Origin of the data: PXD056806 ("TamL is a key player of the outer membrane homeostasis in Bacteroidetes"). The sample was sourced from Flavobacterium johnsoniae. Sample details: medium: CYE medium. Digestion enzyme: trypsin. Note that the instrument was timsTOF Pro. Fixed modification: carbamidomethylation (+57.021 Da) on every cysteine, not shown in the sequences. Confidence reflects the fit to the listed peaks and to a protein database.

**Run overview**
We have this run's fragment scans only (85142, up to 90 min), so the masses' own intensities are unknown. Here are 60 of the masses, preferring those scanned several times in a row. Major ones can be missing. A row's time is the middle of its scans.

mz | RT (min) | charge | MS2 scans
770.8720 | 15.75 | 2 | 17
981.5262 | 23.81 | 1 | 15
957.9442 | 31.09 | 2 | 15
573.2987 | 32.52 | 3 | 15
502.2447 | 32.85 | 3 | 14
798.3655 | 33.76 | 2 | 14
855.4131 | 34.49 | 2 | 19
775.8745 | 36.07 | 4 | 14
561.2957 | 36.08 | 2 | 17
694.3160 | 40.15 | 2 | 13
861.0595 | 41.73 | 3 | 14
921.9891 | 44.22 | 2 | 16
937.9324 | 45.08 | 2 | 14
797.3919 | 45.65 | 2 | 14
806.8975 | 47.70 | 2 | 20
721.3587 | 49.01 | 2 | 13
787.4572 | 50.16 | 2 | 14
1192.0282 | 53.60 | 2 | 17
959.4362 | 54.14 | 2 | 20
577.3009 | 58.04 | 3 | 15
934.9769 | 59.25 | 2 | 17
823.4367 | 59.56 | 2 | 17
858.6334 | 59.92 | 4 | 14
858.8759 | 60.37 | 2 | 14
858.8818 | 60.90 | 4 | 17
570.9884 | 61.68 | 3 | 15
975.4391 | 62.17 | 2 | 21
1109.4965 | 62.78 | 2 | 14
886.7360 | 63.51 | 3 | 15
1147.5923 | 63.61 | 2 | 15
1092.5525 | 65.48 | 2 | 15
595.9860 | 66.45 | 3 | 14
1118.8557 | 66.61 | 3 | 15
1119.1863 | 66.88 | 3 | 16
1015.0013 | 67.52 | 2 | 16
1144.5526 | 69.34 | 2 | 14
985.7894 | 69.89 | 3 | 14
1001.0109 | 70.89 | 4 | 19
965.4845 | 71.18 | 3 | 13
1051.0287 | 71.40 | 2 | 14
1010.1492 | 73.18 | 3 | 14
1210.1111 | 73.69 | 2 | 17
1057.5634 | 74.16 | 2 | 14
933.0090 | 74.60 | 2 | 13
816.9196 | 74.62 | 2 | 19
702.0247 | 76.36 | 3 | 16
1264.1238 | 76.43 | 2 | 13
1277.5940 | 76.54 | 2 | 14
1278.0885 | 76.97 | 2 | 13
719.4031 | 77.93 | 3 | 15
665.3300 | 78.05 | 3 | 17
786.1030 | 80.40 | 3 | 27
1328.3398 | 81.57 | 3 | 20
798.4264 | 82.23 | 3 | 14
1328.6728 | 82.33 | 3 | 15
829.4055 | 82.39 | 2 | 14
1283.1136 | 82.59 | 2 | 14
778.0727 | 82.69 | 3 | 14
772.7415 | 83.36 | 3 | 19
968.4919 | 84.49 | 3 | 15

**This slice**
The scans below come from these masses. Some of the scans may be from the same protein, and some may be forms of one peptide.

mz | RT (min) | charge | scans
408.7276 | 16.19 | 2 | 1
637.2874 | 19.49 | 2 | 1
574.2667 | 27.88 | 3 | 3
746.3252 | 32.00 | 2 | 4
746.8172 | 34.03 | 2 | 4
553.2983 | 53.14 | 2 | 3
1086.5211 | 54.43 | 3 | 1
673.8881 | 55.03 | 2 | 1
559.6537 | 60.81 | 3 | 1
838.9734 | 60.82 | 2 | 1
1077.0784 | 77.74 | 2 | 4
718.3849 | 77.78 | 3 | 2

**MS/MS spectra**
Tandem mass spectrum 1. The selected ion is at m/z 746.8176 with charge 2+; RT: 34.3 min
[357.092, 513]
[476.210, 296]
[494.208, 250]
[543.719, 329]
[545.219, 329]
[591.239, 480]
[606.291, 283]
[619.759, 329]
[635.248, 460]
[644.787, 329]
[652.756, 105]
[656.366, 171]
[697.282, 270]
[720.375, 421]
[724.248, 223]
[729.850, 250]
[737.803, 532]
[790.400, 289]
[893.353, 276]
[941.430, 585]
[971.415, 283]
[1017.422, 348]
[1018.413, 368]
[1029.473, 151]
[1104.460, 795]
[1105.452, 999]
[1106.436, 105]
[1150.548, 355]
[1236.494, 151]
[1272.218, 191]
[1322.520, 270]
Proposed peptide: VASMSN[Deamidated]GDFYGSEK
Estimated probability: 60%
Protein: Isocitrate dehydrogenase [NADP] (Fjoh_2181, A5FHV4), if the peptide is right
Fragment annotation:
[357.092, 513] ?
[476.210, 296] b5+
[494.208, 250] ?
[543.719, 329] y10-H2O++
[545.219, 329] ?
[591.239, 480] b6+
[606.291, 283] ?
[619.759, 329] ?
[635.248, 460] ?
[644.787, 329] ?
[652.756, 105] y12-H2O++
[656.366, 171] ?
[697.282, 270] y13++
[720.375, 421] ?
[724.248, 223] ?
[729.850, 250] ?
[737.803, 532] prec-H2O++
[790.400, 289] ?
[893.353, 276] ?
[941.430, 585] ?
[971.415, 283] ?
[1017.422, 348] y9+
[1018.413, 368] ?
[1029.473, 151] ?
[1104.460, 795] y10+
[1105.452, 999] ?
[1106.436, 105] ?
[1150.548, 355] ?
[1236.494, 151] ?
[1272.218, 191] ?
[1322.520, 270] y12+

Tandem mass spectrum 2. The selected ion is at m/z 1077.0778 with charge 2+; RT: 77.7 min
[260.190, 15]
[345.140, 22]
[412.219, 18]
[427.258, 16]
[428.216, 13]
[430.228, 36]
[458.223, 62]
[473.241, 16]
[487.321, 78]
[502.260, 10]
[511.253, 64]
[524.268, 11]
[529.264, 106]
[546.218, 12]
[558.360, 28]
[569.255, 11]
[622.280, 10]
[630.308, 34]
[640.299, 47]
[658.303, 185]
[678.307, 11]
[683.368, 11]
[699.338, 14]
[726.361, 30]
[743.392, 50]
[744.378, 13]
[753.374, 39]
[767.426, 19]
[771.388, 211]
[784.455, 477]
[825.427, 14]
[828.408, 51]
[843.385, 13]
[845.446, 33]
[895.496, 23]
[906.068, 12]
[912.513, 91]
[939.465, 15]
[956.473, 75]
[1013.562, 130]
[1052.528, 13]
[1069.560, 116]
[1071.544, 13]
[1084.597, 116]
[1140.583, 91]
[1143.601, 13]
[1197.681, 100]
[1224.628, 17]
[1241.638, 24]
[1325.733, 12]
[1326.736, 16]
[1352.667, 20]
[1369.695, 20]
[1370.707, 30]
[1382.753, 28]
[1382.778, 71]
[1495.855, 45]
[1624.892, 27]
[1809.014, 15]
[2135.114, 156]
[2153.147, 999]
Proposed peptide: TGDALAELGQLATQPEANIIK
Estimated probability: 99%
Protein: Isocitrate dehydrogenase [NADP] (Fjoh_2181, A5FHV4)
Fragment annotation:
[260.190, 15] ?
[345.140, 22] b4+
[412.219, 18] ?
[427.258, 16] ?
[428.216, 13] internal ELGQ
[430.228, 36] a5+
[458.223, 62] b5+
[473.241, 16] ?
[487.321, 78] y4+
[502.260, 10] ?
[511.253, 64] b6-H2O+
[524.268, 11] ?
[529.264, 106] b6+
[546.218, 12] ?
[558.360, 28] y5+
[569.255, 11] ?
[622.280, 10] ?
[630.308, 34] a7+
[640.299, 47] b7-H2O+
[658.303, 185] b7+
[678.307, 11] ?
[683.368, 11] y13-NH3++
[699.338, 14] ?
[726.361, 30] ?
[743.392, 50] a8+
[744.378, 13] ?
[753.374, 39] b8-H2O+
[767.426, 19] y7-NH3+
[771.388, 211] b8+
[784.455, 477] y7+
[825.427, 14] ?
[828.408, 51] b9+
[843.385, 13] ?
[845.446, 33] ?
[895.496, 23] y8-NH3+
[906.068, 12] ?
[912.513, 91] y8+
[939.465, 15] ?
[956.473, 75] b10+
[1013.562, 130] y9+
[1052.528, 13] b11-NH3+
[1069.560, 116] b11+
[1071.544, 13] ?
[1084.597, 116] y10+
[1140.583, 91] b12+
[1143.601, 13] ?
[1197.681, 100] y11+
[1224.628, 17] ?
[1241.638, 24] b13+
[1325.733, 12] y12+
[1326.736, 16] y12+ M+1
[1352.667, 20] b14-NH3+
[1369.695, 20] b14+
[1370.707, 30] b14+ M+1
[1382.753, 28] y13+
[1382.778, 71] ?
[1495.855, 45] y14+
[1624.892, 27] y15+
[1809.014, 15] y17+
[2135.114, 156] ?
[2153.147, 999] prec+

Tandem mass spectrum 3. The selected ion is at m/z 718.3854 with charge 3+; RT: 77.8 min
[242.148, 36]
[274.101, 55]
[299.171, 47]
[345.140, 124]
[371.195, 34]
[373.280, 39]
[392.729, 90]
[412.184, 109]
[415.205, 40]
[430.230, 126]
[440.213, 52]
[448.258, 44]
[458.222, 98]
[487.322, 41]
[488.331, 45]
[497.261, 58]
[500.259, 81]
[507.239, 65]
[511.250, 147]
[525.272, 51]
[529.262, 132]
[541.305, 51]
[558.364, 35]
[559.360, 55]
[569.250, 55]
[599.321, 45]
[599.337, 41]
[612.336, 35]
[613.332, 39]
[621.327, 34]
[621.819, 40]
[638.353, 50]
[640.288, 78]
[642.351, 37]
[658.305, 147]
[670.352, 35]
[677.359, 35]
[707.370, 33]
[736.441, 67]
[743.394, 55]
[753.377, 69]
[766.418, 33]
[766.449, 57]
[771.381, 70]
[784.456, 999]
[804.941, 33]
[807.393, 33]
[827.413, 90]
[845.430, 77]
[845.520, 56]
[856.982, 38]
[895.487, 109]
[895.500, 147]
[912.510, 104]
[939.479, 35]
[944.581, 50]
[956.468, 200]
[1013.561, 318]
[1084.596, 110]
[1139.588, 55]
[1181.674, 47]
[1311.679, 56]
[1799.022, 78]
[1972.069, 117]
The same neutral mass as scan 2, in a different charge state and at about the same time. Recurring here: that scan's b8+, b10+, y4+, y5+, y7+, y8+, y9+ and y10+.
Proposed peptide: TGDALAELGQLATQPEANIIK
Estimated probability: 99%
Protein: Isocitrate dehydrogenase [NADP] (Fjoh_2181, A5FHV4)
Fragment annotation:
[242.148, 36] internal QL
[274.101, 55] b3+
[299.171, 47] internal LGQ
[345.140, 124] b4+
[371.195, 34] internal DALA
[373.280, 39] y3+
[392.729, 90] y7++
[412.184, 109] internal PEAN
[415.205, 40] ?
[430.230, 126] a5+
[440.213, 52] b5-H2O+
[448.258, 44] ?
[458.222, 98] b5+
[487.322, 41] y4+
[488.331, 45] ?
[497.261, 58] ?
[500.259, 81] ?
[507.239, 65] ?
[511.250, 147] b6-H2O+
[525.272, 51] ?
[529.262, 132] b6+
[541.305, 51] ?
[558.364, 35] y5+
[559.360, 55] ?
[569.250, 55] ?
[599.321, 45] ?
[599.337, 41] y11++
[612.336, 35] ?
[613.332, 39] ?
[621.327, 34] ?
[621.819, 40] ?
[638.353, 50] internal PEANII
[640.288, 78] b7-H2O+
[642.351, 37] ?
[658.305, 147] b7+
[670.352, 35] ?
[677.359, 35] ?
[707.370, 33] ?
[736.441, 67] ?
[743.394, 55] a8+
[753.377, 69] b8-H2O+
[766.418, 33] ?
[766.449, 57] y7-H2O+
[771.381, 70] b8+
[784.456, 999] y7+
[804.941, 33] ?
[807.393, 33] ?
[827.413, 90] ?
[845.430, 77] ?
[845.520, 56] ?
[856.982, 38] ?
[895.487, 109] y8-NH3+
[895.500, 147] ?
[912.510, 104] y8+
[939.479, 35] ?
[944.581, 50] ?
[956.468, 200] b10+
[1013.561, 318] y9+
[1084.596, 110] y10+
[1139.588, 55] ?
[1181.674, 47] ?
[1311.679, 56] ?
[1799.022, 78] ?
[1972.069, 117] ?

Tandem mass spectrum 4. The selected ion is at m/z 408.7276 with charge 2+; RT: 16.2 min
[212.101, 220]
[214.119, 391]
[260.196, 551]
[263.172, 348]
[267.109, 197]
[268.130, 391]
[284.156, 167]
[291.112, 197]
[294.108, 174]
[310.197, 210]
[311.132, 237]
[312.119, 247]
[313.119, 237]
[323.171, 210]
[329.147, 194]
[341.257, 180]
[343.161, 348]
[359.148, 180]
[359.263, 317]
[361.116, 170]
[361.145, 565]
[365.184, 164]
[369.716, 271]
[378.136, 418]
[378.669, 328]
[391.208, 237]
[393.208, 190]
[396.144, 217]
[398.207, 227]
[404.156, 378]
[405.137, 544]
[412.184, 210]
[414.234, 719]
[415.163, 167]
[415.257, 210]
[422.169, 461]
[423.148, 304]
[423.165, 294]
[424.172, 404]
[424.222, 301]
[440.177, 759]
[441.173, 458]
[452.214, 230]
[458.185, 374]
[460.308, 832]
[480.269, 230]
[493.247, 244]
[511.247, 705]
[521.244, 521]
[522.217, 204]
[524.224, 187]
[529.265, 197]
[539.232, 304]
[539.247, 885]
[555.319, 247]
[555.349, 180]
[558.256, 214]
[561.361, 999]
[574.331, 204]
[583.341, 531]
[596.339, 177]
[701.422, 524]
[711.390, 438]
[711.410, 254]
Proposed peptide: DGT[Dehydrated]TTVLK
Estimated probability: 80%
Also possible: D[Dehydrated]GTTTVLK (10%)
These differ only in where the modification sits.
Protein: Isocitrate dehydrogenase [NADP] (Fjoh_2181, A5FHV4)
Fragment annotation (best match):
[212.101, 220] ?
[214.119, 391] ?
[260.196, 551] y2+
[263.172, 348] ?
[267.109, 197] ?
[268.130, 391] ?
[284.156, 167] ?
[291.112, 197] ?
[294.108, 174] ?
[310.197, 210] ?
[311.132, 237] ?
[312.119, 247] ?
[313.119, 237] ?
[323.171, 210] ?
[329.147, 194] ?
[341.257, 180] ?
[343.161, 348] internal GT[Dehydrated]TT
[359.148, 180] ?
[359.263, 317] y3+
[361.116, 170] ?
[361.145, 565] ?
[365.184, 164] ?
[369.716, 271] ?
[378.136, 418] ?
[378.669, 328] ?
[391.208, 237] ?
[393.208, 190] ?
[396.144, 217] ?
[398.207, 227] ?
[404.156, 378] ?
[405.137, 544] ?
[412.184, 210] ?
[414.234, 719] ?
[415.163, 167] ?
[415.257, 210] internal TTVL
[422.169, 461] ?
[423.148, 304] ?
[423.165, 294] ?
[424.172, 404] ?
[424.222, 301] ?
[440.177, 759] b5-H2O+
[441.173, 458] ?
[452.214, 230] ?
[458.185, 374] b5+
[460.308, 832] y4+
[480.269, 230] ?
[493.247, 244] ?
[511.247, 705] ?
[521.244, 521] ?
[522.217, 204] ?
[524.224, 187] ?
[529.265, 197] ?
[539.232, 304] ?
[539.247, 885] b6-H2O+
[555.319, 247] ?
[555.349, 180] ?
[558.256, 214] ?
[561.361, 999] y5+
[574.331, 204] ?
[583.341, 531] ?
[596.339, 177] ?
[701.422, 524] y7+
[711.390, 438] ?
[711.410, 254] ?

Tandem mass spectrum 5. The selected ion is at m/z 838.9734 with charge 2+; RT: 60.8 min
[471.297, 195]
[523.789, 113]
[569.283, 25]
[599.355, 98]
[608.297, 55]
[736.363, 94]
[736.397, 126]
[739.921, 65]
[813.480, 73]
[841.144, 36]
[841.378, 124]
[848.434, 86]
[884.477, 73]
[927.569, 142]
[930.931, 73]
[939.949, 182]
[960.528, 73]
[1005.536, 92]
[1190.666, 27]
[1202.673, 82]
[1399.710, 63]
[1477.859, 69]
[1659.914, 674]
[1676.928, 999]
Proposed peptide: QAFKEFLITQPQVK
Estimated probability: 90%
Protein: Predicted pyrophosphatase or phosphodiesterase, AlkP superfamily (SAMN05444388_102662, A0A1M5JRF8)
Fragment annotation:
[471.297, 195] y4+
[523.789, 113] ?
[569.283, 25] ?
[599.355, 98] y5+
[608.297, 55] ?
[736.363, 94] ?
[736.397, 126] ?
[739.921, 65] ?
[813.480, 73] y7+
[841.144, 36] ?
[841.378, 124] ?
[848.434, 86] ?
[884.477, 73] ?
[927.569, 142] ?
[930.931, 73] ?
[939.949, 182] ?
[960.528, 73] b8-NH3+
[1005.536, 92] ?
[1190.666, 27] ?
[1202.673, 82] y10+
[1399.710, 63] ?
[1477.859, 69] y12+
[1659.914, 674] ?
[1676.928, 999] ?

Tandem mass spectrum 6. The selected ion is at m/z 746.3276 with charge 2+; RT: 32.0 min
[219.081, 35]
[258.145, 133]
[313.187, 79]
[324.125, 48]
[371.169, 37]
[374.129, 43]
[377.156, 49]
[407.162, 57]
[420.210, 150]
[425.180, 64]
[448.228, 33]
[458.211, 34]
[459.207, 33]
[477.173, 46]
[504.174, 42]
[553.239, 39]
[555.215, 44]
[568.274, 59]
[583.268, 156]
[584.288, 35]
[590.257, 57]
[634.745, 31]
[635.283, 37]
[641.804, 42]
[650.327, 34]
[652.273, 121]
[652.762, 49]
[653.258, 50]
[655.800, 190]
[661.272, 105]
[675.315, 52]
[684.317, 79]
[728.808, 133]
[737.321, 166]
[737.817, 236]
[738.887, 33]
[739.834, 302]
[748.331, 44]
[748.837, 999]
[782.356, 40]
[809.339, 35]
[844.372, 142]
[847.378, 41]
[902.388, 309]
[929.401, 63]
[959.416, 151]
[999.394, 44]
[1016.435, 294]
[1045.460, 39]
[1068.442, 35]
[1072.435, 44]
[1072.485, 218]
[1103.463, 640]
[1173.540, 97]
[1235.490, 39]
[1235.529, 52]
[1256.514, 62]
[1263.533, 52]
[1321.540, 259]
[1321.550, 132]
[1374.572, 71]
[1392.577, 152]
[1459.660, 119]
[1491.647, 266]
Proposed peptide: VASMSNGDFYGSEK
Estimated probability: 99%
Protein: Isocitrate dehydrogenase [NADP] (Fjoh_2181, A5FHV4)
Fragment annotation:
[219.081, 35] internal SM
[258.145, 133] b3+
[313.187, 79] ?
[324.125, 48] ?
[371.169, 37] b4-H2O+
[374.129, 43] internal SNGD
[377.156, 49] ?
[407.162, 57] ?
[420.210, 150] y4+
[425.180, 64] ?
[448.228, 33] ?
[458.211, 34] b5-H2O+
[459.207, 33] ?
[477.173, 46] ?
[504.174, 42] ?
[553.239, 39] ?
[555.215, 44] ?
[568.274, 59] ?
[583.268, 156] y5+
[584.288, 35] ?
[590.257, 57] b6+
[634.745, 31] ?
[635.283, 37] ?
[641.804, 42] ?
[650.327, 34] ?
[652.273, 121] y12-H2O++
[652.762, 49] y12-NH3++
[653.258, 50] y12-NH3++ M+1
[655.800, 190] ?
[661.272, 105] y12++
[675.315, 52] ?
[684.317, 79] ?
[728.808, 133] ?
[737.321, 166] prec-H2O++
[737.817, 236] prec-NH3++
[738.887, 33] ?
[739.834, 302] ?
[748.331, 44] ?
[748.837, 999] ?
[782.356, 40] ?
[809.339, 35] ?
[844.372, 142] ?
[847.378, 41] ?
[902.388, 309] y8+
[929.401, 63] ?
[959.416, 151] ?
[999.394, 44] y9-NH3+
[1016.435, 294] y9+
[1045.460, 39] ?
[1068.442, 35] ?
[1072.435, 44] b10+
[1072.485, 218] ?
[1103.463, 640] y10+
[1173.540, 97] ?
[1235.490, 39] ?
[1235.529, 52] ?
[1256.514, 62] ?
[1263.533, 52] ?
[1321.540, 259] y12+
[1321.550, 132] ?
[1374.572, 71] y13-H2O+
[1392.577, 152] y13+
[1459.660, 119] ?
[1491.647, 266] prec+

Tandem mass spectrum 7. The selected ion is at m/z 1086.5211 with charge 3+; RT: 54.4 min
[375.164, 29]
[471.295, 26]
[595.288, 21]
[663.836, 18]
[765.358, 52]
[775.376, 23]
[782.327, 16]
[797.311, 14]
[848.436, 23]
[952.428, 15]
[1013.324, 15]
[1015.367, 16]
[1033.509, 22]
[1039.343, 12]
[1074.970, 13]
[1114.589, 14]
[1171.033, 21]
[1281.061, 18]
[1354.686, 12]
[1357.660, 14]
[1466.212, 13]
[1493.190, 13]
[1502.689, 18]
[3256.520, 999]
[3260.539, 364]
Proposed peptide: AAIAELQSHGYNVPNYPEDPQN[Deamidated]DSEKEIK
Estimated probability: 40%
Also possible: AAIAELQSHGYNVPNYPEDPQ[Deamidated]NDSEKEIK (15%)
These differ only in where the modification sits.
Protein: Isocitrate dehydrogenase [NADP] (Fjoh_2181, A5FHV4), if the peptide is right
Fragment annotation (best match):
[375.164, 29] ?
[471.295, 26] ?
[595.288, 21] ?
[663.836, 18] ?
[765.358, 52] y13++
[775.376, 23] ?
[782.327, 16] ?
[797.311, 14] ?
[848.436, 23] y7+
[952.428, 15] y16++
[1013.324, 15] ?
[1015.367, 16] ?
[1033.509, 22] ?
[1039.343, 12] ?
[1074.970, 13] ?
[1114.589, 14] ?
[1171.033, 21] ?
[1281.061, 18] y22++
[1354.686, 12] b13+
[1357.660, 14] ?
[1466.212, 13] ?
[1493.190, 13] y26-NH3++
[1502.689, 18] ?
[3256.520, 999] ?
[3260.539, 364] ?

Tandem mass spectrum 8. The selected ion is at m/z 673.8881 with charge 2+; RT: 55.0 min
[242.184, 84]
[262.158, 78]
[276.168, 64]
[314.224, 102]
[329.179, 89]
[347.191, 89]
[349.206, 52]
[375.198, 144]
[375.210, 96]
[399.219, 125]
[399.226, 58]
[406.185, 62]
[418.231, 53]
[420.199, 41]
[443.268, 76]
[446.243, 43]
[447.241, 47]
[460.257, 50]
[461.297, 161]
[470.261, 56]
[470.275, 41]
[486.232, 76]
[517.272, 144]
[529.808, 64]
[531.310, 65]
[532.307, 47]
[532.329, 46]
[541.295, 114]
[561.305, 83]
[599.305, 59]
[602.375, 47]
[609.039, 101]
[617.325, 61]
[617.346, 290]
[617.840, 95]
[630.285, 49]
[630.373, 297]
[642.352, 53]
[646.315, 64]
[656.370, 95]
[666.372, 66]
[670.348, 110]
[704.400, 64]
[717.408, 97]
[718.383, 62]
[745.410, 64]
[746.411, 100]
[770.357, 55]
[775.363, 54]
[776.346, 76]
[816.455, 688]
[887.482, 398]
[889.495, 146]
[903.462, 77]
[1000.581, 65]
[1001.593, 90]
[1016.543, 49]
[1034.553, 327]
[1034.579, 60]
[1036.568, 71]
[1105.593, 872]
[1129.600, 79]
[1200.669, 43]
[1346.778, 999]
Proposed peptide: LKAFAADVIAEAK
Estimated probability: 99%
Protein: Isocitrate dehydrogenase [NADP] (Fjoh_2181, A5FHV4)
Fragment annotation:
[242.184, 84] b2+
[262.158, 78] ?
[276.168, 64] ?
[314.224, 102] ?
[329.179, 89] y3-H2O+
[347.191, 89] y3+
[349.206, 52] ?
[375.198, 144] ?
[375.210, 96] ?
[399.219, 125] ?
[399.226, 58] internal ADVI
[406.185, 62] ?
[418.231, 53] y4+
[420.199, 41] ?
[443.268, 76] b4-NH3+
[446.243, 43] ?
[447.241, 47] ?
[460.257, 50] ?
[461.297, 161] ?
[470.261, 56] ?
[470.275, 41] ?
[486.232, 76] ?
[517.272, 144] ?
[529.808, 64] ?
[531.310, 65] y5+
[532.307, 47] ?
[532.329, 46] ?
[541.295, 114] ?
[561.305, 83] ?
[599.305, 59] ?
[602.375, 47] b6+
[609.039, 101] ?
[617.325, 61] ?
[617.346, 290] y12++
[617.840, 95] ?
[630.285, 49] ?
[630.373, 297] y6+
[642.352, 53] ?
[646.315, 64] ?
[656.370, 95] ?
[666.372, 66] ?
[670.348, 110] ?
[704.400, 64] ?
[717.408, 97] ?
[718.383, 62] ?
[745.410, 64] y7+
[746.411, 100] ?
[770.357, 55] ?
[775.363, 54] ?
[776.346, 76] ?
[816.455, 688] b8+
[887.482, 398] y9+
[889.495, 146] ?
[903.462, 77] ?
[1000.581, 65] b10+
[1001.593, 90] ?
[1016.543, 49] y10-H2O+
[1034.553, 327] y10+
[1034.579, 60] ?
[1036.568, 71] ?
[1105.593, 872] y11+
[1129.600, 79] ?
[1200.669, 43] b12+
[1346.778, 999] ?

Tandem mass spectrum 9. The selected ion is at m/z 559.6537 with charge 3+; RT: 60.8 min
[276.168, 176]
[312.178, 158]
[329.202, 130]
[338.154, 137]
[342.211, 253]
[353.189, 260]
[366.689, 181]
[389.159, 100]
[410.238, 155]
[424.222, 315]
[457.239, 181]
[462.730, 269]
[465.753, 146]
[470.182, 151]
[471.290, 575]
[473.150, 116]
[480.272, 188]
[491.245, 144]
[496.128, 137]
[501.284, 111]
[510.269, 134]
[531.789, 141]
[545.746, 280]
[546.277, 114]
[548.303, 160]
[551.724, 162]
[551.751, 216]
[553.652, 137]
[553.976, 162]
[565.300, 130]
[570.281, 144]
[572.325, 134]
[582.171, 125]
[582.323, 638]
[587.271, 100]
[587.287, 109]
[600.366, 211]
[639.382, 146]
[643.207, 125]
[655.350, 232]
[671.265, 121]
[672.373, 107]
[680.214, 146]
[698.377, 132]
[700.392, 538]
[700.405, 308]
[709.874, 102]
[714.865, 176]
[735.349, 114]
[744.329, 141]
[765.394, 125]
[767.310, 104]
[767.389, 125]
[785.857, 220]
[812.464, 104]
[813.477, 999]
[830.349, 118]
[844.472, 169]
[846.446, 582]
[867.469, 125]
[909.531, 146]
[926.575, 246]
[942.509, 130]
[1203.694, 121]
Proposed peptide: QAFKEFLITQPQVK
Estimated probability: 90%
Protein: Predicted pyrophosphatase or phosphodiesterase, AlkP superfamily (SAMN05444388_102662, A0A1M5JRF8)
Fragment annotation:
[276.168, 176] ?
[312.178, 158] ?
[329.202, 130] ?
[338.154, 137] ?
[342.211, 253] ?
[353.189, 260] ?
[366.689, 181] ?
[389.159, 100] ?
[410.238, 155] ?
[424.222, 315] b7-NH3++
[457.239, 181] ?
[462.730, 269] ?
[465.753, 146] ?
[470.182, 151] ?
[471.290, 575] y4+
[473.150, 116] ?
[480.272, 188] b8-H2O++
[491.245, 144] ?
[496.128, 137] ?
[501.284, 111] ?
[510.269, 134] ?
[531.789, 141] ?
[545.746, 280] ?
[546.277, 114] ?
[548.303, 160] ?
[551.724, 162] ?
[551.751, 216] ?
[553.652, 137] prec-H2O+++
[553.976, 162] prec-NH3+++
[565.300, 130] ?
[570.281, 144] ?
[572.325, 134] ?
[582.171, 125] ?
[582.323, 638] y5-NH3+
[587.271, 100] ?
[587.287, 109] b5-NH3+
[600.366, 211] ?
[639.382, 146] ?
[643.207, 125] ?
[655.350, 232] ?
[671.265, 121] ?
[672.373, 107] ?
[680.214, 146] ?
[698.377, 132] ?
[700.392, 538] ?
[700.405, 308] y6+
[709.874, 102] ?
[714.865, 176] ?
[735.349, 114] ?
[744.329, 141] ?
[765.394, 125] ?
[767.310, 104] ?
[767.389, 125] ?
[785.857, 220] ?
[812.464, 104] ?
[813.477, 999] y7+
[830.349, 118] ?
[844.472, 169] ?
[846.446, 582] b7-H2O+
[867.469, 125] ?
[909.531, 146] y8-NH3+
[926.575, 246] y8+
[942.509, 130] ?
[1203.694, 121] ?

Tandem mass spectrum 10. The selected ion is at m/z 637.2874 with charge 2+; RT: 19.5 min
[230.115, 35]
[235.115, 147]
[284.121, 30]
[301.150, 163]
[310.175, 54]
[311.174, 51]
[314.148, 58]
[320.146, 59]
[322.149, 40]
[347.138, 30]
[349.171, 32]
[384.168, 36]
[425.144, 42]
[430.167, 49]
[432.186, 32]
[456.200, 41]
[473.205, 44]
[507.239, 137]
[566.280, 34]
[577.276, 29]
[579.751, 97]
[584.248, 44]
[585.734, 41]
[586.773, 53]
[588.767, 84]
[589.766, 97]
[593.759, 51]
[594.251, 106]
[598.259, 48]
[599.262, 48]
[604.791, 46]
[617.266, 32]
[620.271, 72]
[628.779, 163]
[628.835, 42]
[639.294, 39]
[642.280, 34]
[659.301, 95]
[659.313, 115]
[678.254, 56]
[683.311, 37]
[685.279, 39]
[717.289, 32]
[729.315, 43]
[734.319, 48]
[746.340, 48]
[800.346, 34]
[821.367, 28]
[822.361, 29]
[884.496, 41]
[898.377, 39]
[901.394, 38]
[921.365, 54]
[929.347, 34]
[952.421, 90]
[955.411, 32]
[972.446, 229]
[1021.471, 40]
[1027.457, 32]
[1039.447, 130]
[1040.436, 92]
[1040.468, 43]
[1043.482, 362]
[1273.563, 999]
Proposed peptide: PHSMGAWSADSK
Estimated probability: 99%
Protein: Isocitrate dehydrogenase [NADP] (Fjoh_2181, A5FHV4)
Fragment annotation:
[230.115, 35] ?
[235.115, 147] b2+
[284.121, 30] ?
[301.150, 163] ?
[310.175, 54] ?
[311.174, 51] ?
[314.148, 58] ?
[320.146, 59] ?
[322.149, 40] b3+
[347.138, 30] internal SMGA
[349.171, 32] y3+
[384.168, 36] b7++
[425.144, 42] ?
[430.167, 49] ?
[432.186, 32] ?
[456.200, 41] ?
[473.205, 44] ?
[507.239, 137] y5+
[566.280, 34] ?
[577.276, 29] ?
[579.751, 97] y11-H2O++
[584.248, 44] ?
[585.734, 41] ?
[586.773, 53] ?
[588.767, 84] y11++
[589.766, 97] ?
[593.759, 51] ?
[594.251, 106] ?
[598.259, 48] ?
[599.262, 48] ?
[604.791, 46] ?
[617.266, 32] ?
[620.271, 72] ?
[628.779, 163] prec-NH3++
[628.835, 42] ?
[639.294, 39] ?
[642.280, 34] ?
[659.301, 95] ?
[659.313, 115] ?
[678.254, 56] ?
[683.311, 37] ?
[685.279, 39] ?
[717.289, 32] ?
[729.315, 43] ?
[734.319, 48] ?
[746.340, 48] y7-H2O+
[800.346, 34] ?
[821.367, 28] y8+
[822.361, 29] ?
[884.496, 41] ?
[898.377, 39] ?
[901.394, 38] ?
[921.365, 54] ?
[929.347, 34] ?
[952.421, 90] y9+
[955.411, 32] ?
[972.446, 229] ?
[1021.471, 40] ?
[1027.457, 32] ?
[1039.447, 130] y10+
[1040.436, 92] b10+
[1040.468, 43] ?
[1043.482, 362] ?
[1273.563, 999] prec+

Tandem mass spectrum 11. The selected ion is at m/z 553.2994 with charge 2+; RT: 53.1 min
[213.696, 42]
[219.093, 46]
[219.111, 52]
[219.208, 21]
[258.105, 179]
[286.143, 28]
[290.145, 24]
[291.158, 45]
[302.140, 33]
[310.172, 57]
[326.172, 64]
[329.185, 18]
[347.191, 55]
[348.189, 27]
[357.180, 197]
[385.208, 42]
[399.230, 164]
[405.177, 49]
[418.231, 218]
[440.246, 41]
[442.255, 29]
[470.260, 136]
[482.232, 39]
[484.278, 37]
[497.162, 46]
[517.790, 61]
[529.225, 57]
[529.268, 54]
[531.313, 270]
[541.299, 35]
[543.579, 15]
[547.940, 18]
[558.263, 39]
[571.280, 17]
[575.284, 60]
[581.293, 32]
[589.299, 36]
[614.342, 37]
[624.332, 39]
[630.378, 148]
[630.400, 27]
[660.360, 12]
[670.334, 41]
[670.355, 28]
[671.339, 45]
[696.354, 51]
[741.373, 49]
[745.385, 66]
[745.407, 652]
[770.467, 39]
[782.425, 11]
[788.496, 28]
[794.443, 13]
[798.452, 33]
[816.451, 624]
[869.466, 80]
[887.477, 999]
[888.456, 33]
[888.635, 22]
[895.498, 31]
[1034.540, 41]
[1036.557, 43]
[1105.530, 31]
Compared with scan 8, the neutral mass is about 241.18 Da lighter. The peaks in common include scan 8's y3+, y4+, y5+, y6+, y7+, y9+ and y10+. Shifted by that mass: that scan's b8+ to 575.284 (b6+ here).
Proposed peptide: AFAADVIAEAK
Estimated probability: 99%
Protein: Isocitrate dehydrogenase [NADP] (Fjoh_2181, A5FHV4)
Fragment annotation:
[213.696, 42] ?
[219.093, 46] ?
[219.111, 52] b2+
[219.208, 21] ?
[258.105, 179] internal AAD
[286.143, 28] ?
[290.145, 24] b3+
[291.158, 45] ?
[302.140, 33] ?
[310.172, 57] ?
[326.172, 64] ?
[329.185, 18] y3-H2O+
[347.191, 55] y3+
[348.189, 27] ?
[357.180, 197] ?
[385.208, 42] internal IAEA
[399.230, 164] ?
[405.177, 49] internal FAAD
[418.231, 218] y4+
[440.246, 41] ?
[442.255, 29] ?
[470.260, 136] ?
[482.232, 39] ?
[484.278, 37] ?
[497.162, 46] ?
[517.790, 61] ?
[529.225, 57] ?
[529.268, 54] ?
[531.313, 270] y5+
[541.299, 35] ?
[543.579, 15] ?
[547.940, 18] ?
[558.263, 39] ?
[571.280, 17] ?
[575.284, 60] b6+
[581.293, 32] ?
[589.299, 36] ?
[614.342, 37] ?
[624.332, 39] ?
[630.378, 148] y6+
[630.400, 27] ?
[660.360, 12] ?
[670.334, 41] ?
[670.355, 28] b7-H2O+
[671.339, 45] ?
[696.354, 51] ?
[741.373, 49] ?
[745.385, 66] ?
[745.407, 652] y7+
[770.467, 39] ?
[782.425, 11] ?
[788.496, 28] ?
[794.443, 13] ?
[798.452, 33] ?
[816.451, 624] y8+
[869.466, 80] y9-H2O+
[887.477, 999] y9+
[888.456, 33] b9+
[888.635, 22] ?
[895.498, 31] ?
[1034.540, 41] y10+
[1036.557, 43] ?
[1105.530, 31] ?

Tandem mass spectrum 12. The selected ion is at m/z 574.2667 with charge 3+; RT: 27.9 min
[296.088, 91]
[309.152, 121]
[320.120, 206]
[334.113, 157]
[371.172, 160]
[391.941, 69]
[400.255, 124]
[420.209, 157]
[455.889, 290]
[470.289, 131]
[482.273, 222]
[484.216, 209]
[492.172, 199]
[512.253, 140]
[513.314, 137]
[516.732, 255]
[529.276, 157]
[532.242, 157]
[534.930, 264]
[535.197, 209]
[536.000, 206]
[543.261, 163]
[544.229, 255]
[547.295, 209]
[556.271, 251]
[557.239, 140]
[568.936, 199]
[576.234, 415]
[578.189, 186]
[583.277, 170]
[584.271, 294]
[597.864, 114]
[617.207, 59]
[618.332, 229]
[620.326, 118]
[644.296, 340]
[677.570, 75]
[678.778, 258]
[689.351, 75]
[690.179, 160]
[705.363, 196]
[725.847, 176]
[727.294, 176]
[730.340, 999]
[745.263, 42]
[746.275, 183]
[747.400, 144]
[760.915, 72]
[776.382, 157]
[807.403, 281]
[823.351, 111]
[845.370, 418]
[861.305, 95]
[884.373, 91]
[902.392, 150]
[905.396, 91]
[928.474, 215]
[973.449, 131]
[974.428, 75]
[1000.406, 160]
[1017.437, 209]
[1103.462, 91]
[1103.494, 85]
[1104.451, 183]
Against scan 6, this peptide measures about 229.14 Da heavier. Shared peaks include scan 6's y4+, y5+, y8+ and y10+.
Proposed peptide: TKVASMSNGDFYGSEK
Estimated probability: 99%
Protein: Isocitrate dehydrogenase [NADP] (Fjoh_2181, A5FHV4)
Fragment annotation:
[296.088, 91] ?
[309.152, 121] ?
[320.120, 206] ?
[334.113, 157] ?
[371.172, 160] ?
[391.941, 69] ?
[400.255, 124] b4+
[420.209, 157] y4+
[455.889, 290] ?
[470.289, 131] ?
[482.273, 222] ?
[484.216, 209] ?
[492.172, 199] ?
[512.253, 140] ?
[513.314, 137] ?
[516.732, 255] ?
[529.276, 157] ?
[532.242, 157] ?
[534.930, 264] ?
[535.197, 209] ?
[536.000, 206] ?
[543.261, 163] ?
[544.229, 255] ?
[547.295, 209] ?
[556.271, 251] ?
[557.239, 140] ?
[568.936, 199] ?
[576.234, 415] ?
[578.189, 186] ?
[583.277, 170] y5+
[584.271, 294] ?
[597.864, 114] ?
[617.207, 59] ?
[618.332, 229] b6+
[620.326, 118] ?
[644.296, 340] ?
[677.570, 75] ?
[678.778, 258] ?
[689.351, 75] ?
[690.179, 160] ?
[705.363, 196] b7+
[725.847, 176] ?
[727.294, 176] ?
[730.340, 999] y6+
[745.263, 42] ?
[746.275, 183] ?
[747.400, 144] ?
[760.915, 72] ?
[776.382, 157] ?
[807.403, 281] ?
[823.351, 111] ?
[845.370, 418] y7+
[861.305, 95] ?
[884.373, 91] y8-H2O+
[902.392, 150] y8+
[905.396, 91] ?
[928.474, 215] ?
[973.449, 131] b10-H2O+
[974.428, 75] b10-NH3+
[1000.406, 160] ?
[1017.437, 209] ?
[1103.462, 91] y10+
[1103.494, 85] ?
[1104.451, 183] ?

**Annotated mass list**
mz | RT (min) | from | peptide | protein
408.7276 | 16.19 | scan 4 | DGT[Dehydrated]TTVLK (site uncertain) | Isocitrate dehydrogenase [NADP] (A5FHV4)
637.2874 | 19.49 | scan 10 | PHSMGAWSADSK | Isocitrate dehydrogenase [NADP] (A5FHV4)
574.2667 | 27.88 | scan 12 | TKVASMSNGDFYGSEK | Isocitrate dehydrogenase [NADP] (A5FHV4)
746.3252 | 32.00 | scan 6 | VASMSNGDFYGSEK | Isocitrate dehydrogenase [NADP] (A5FHV4)
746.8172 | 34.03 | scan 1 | VASMSN[Deamidated]GDFYGSEK (uncertain) | Isocitrate dehydrogenase [NADP] (A5FHV4), if the peptide is right
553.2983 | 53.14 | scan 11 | AFAADVIAEAK | Isocitrate dehydrogenase [NADP] (A5FHV4)
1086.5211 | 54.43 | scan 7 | AAIAELQSHGYNVPNYPEDPQN[Deamidated]DSEKEIK (only a guess) | Isocitrate dehydrogenase [NADP] (A5FHV4), if the peptide is right
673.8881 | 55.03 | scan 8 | LKAFAADVIAEAK | Isocitrate dehydrogenase [NADP] (A5FHV4)
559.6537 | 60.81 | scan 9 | QAFKEFLITQPQVK | Predicted pyrophosphatase or phosphodiesterase, AlkP superfamily (A0A1M5JRF8)
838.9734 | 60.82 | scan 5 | QAFKEFLITQPQVK | Predicted pyrophosphatase or phosphodiesterase, AlkP superfamily (A0A1M5JRF8)
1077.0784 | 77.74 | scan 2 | TGDALAELGQLATQPEANIIK | Isocitrate dehydrogenase [NADP] (A5FHV4)
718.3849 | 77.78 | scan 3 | TGDALAELGQLATQPEANIIK | Isocitrate dehydrogenase [NADP] (A5FHV4)

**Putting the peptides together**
- Scans 2, 3, 4, 6, 8, 10, 11 and 12: 7 peptides of Isocitrate dehydrogenase [NADP] (Fjoh_2181, A5FHV4). These scans cover residues 63-83, 160-187, 205-212 and 233-245 of its 740 residues. Scans 1 and 7 may belong here too.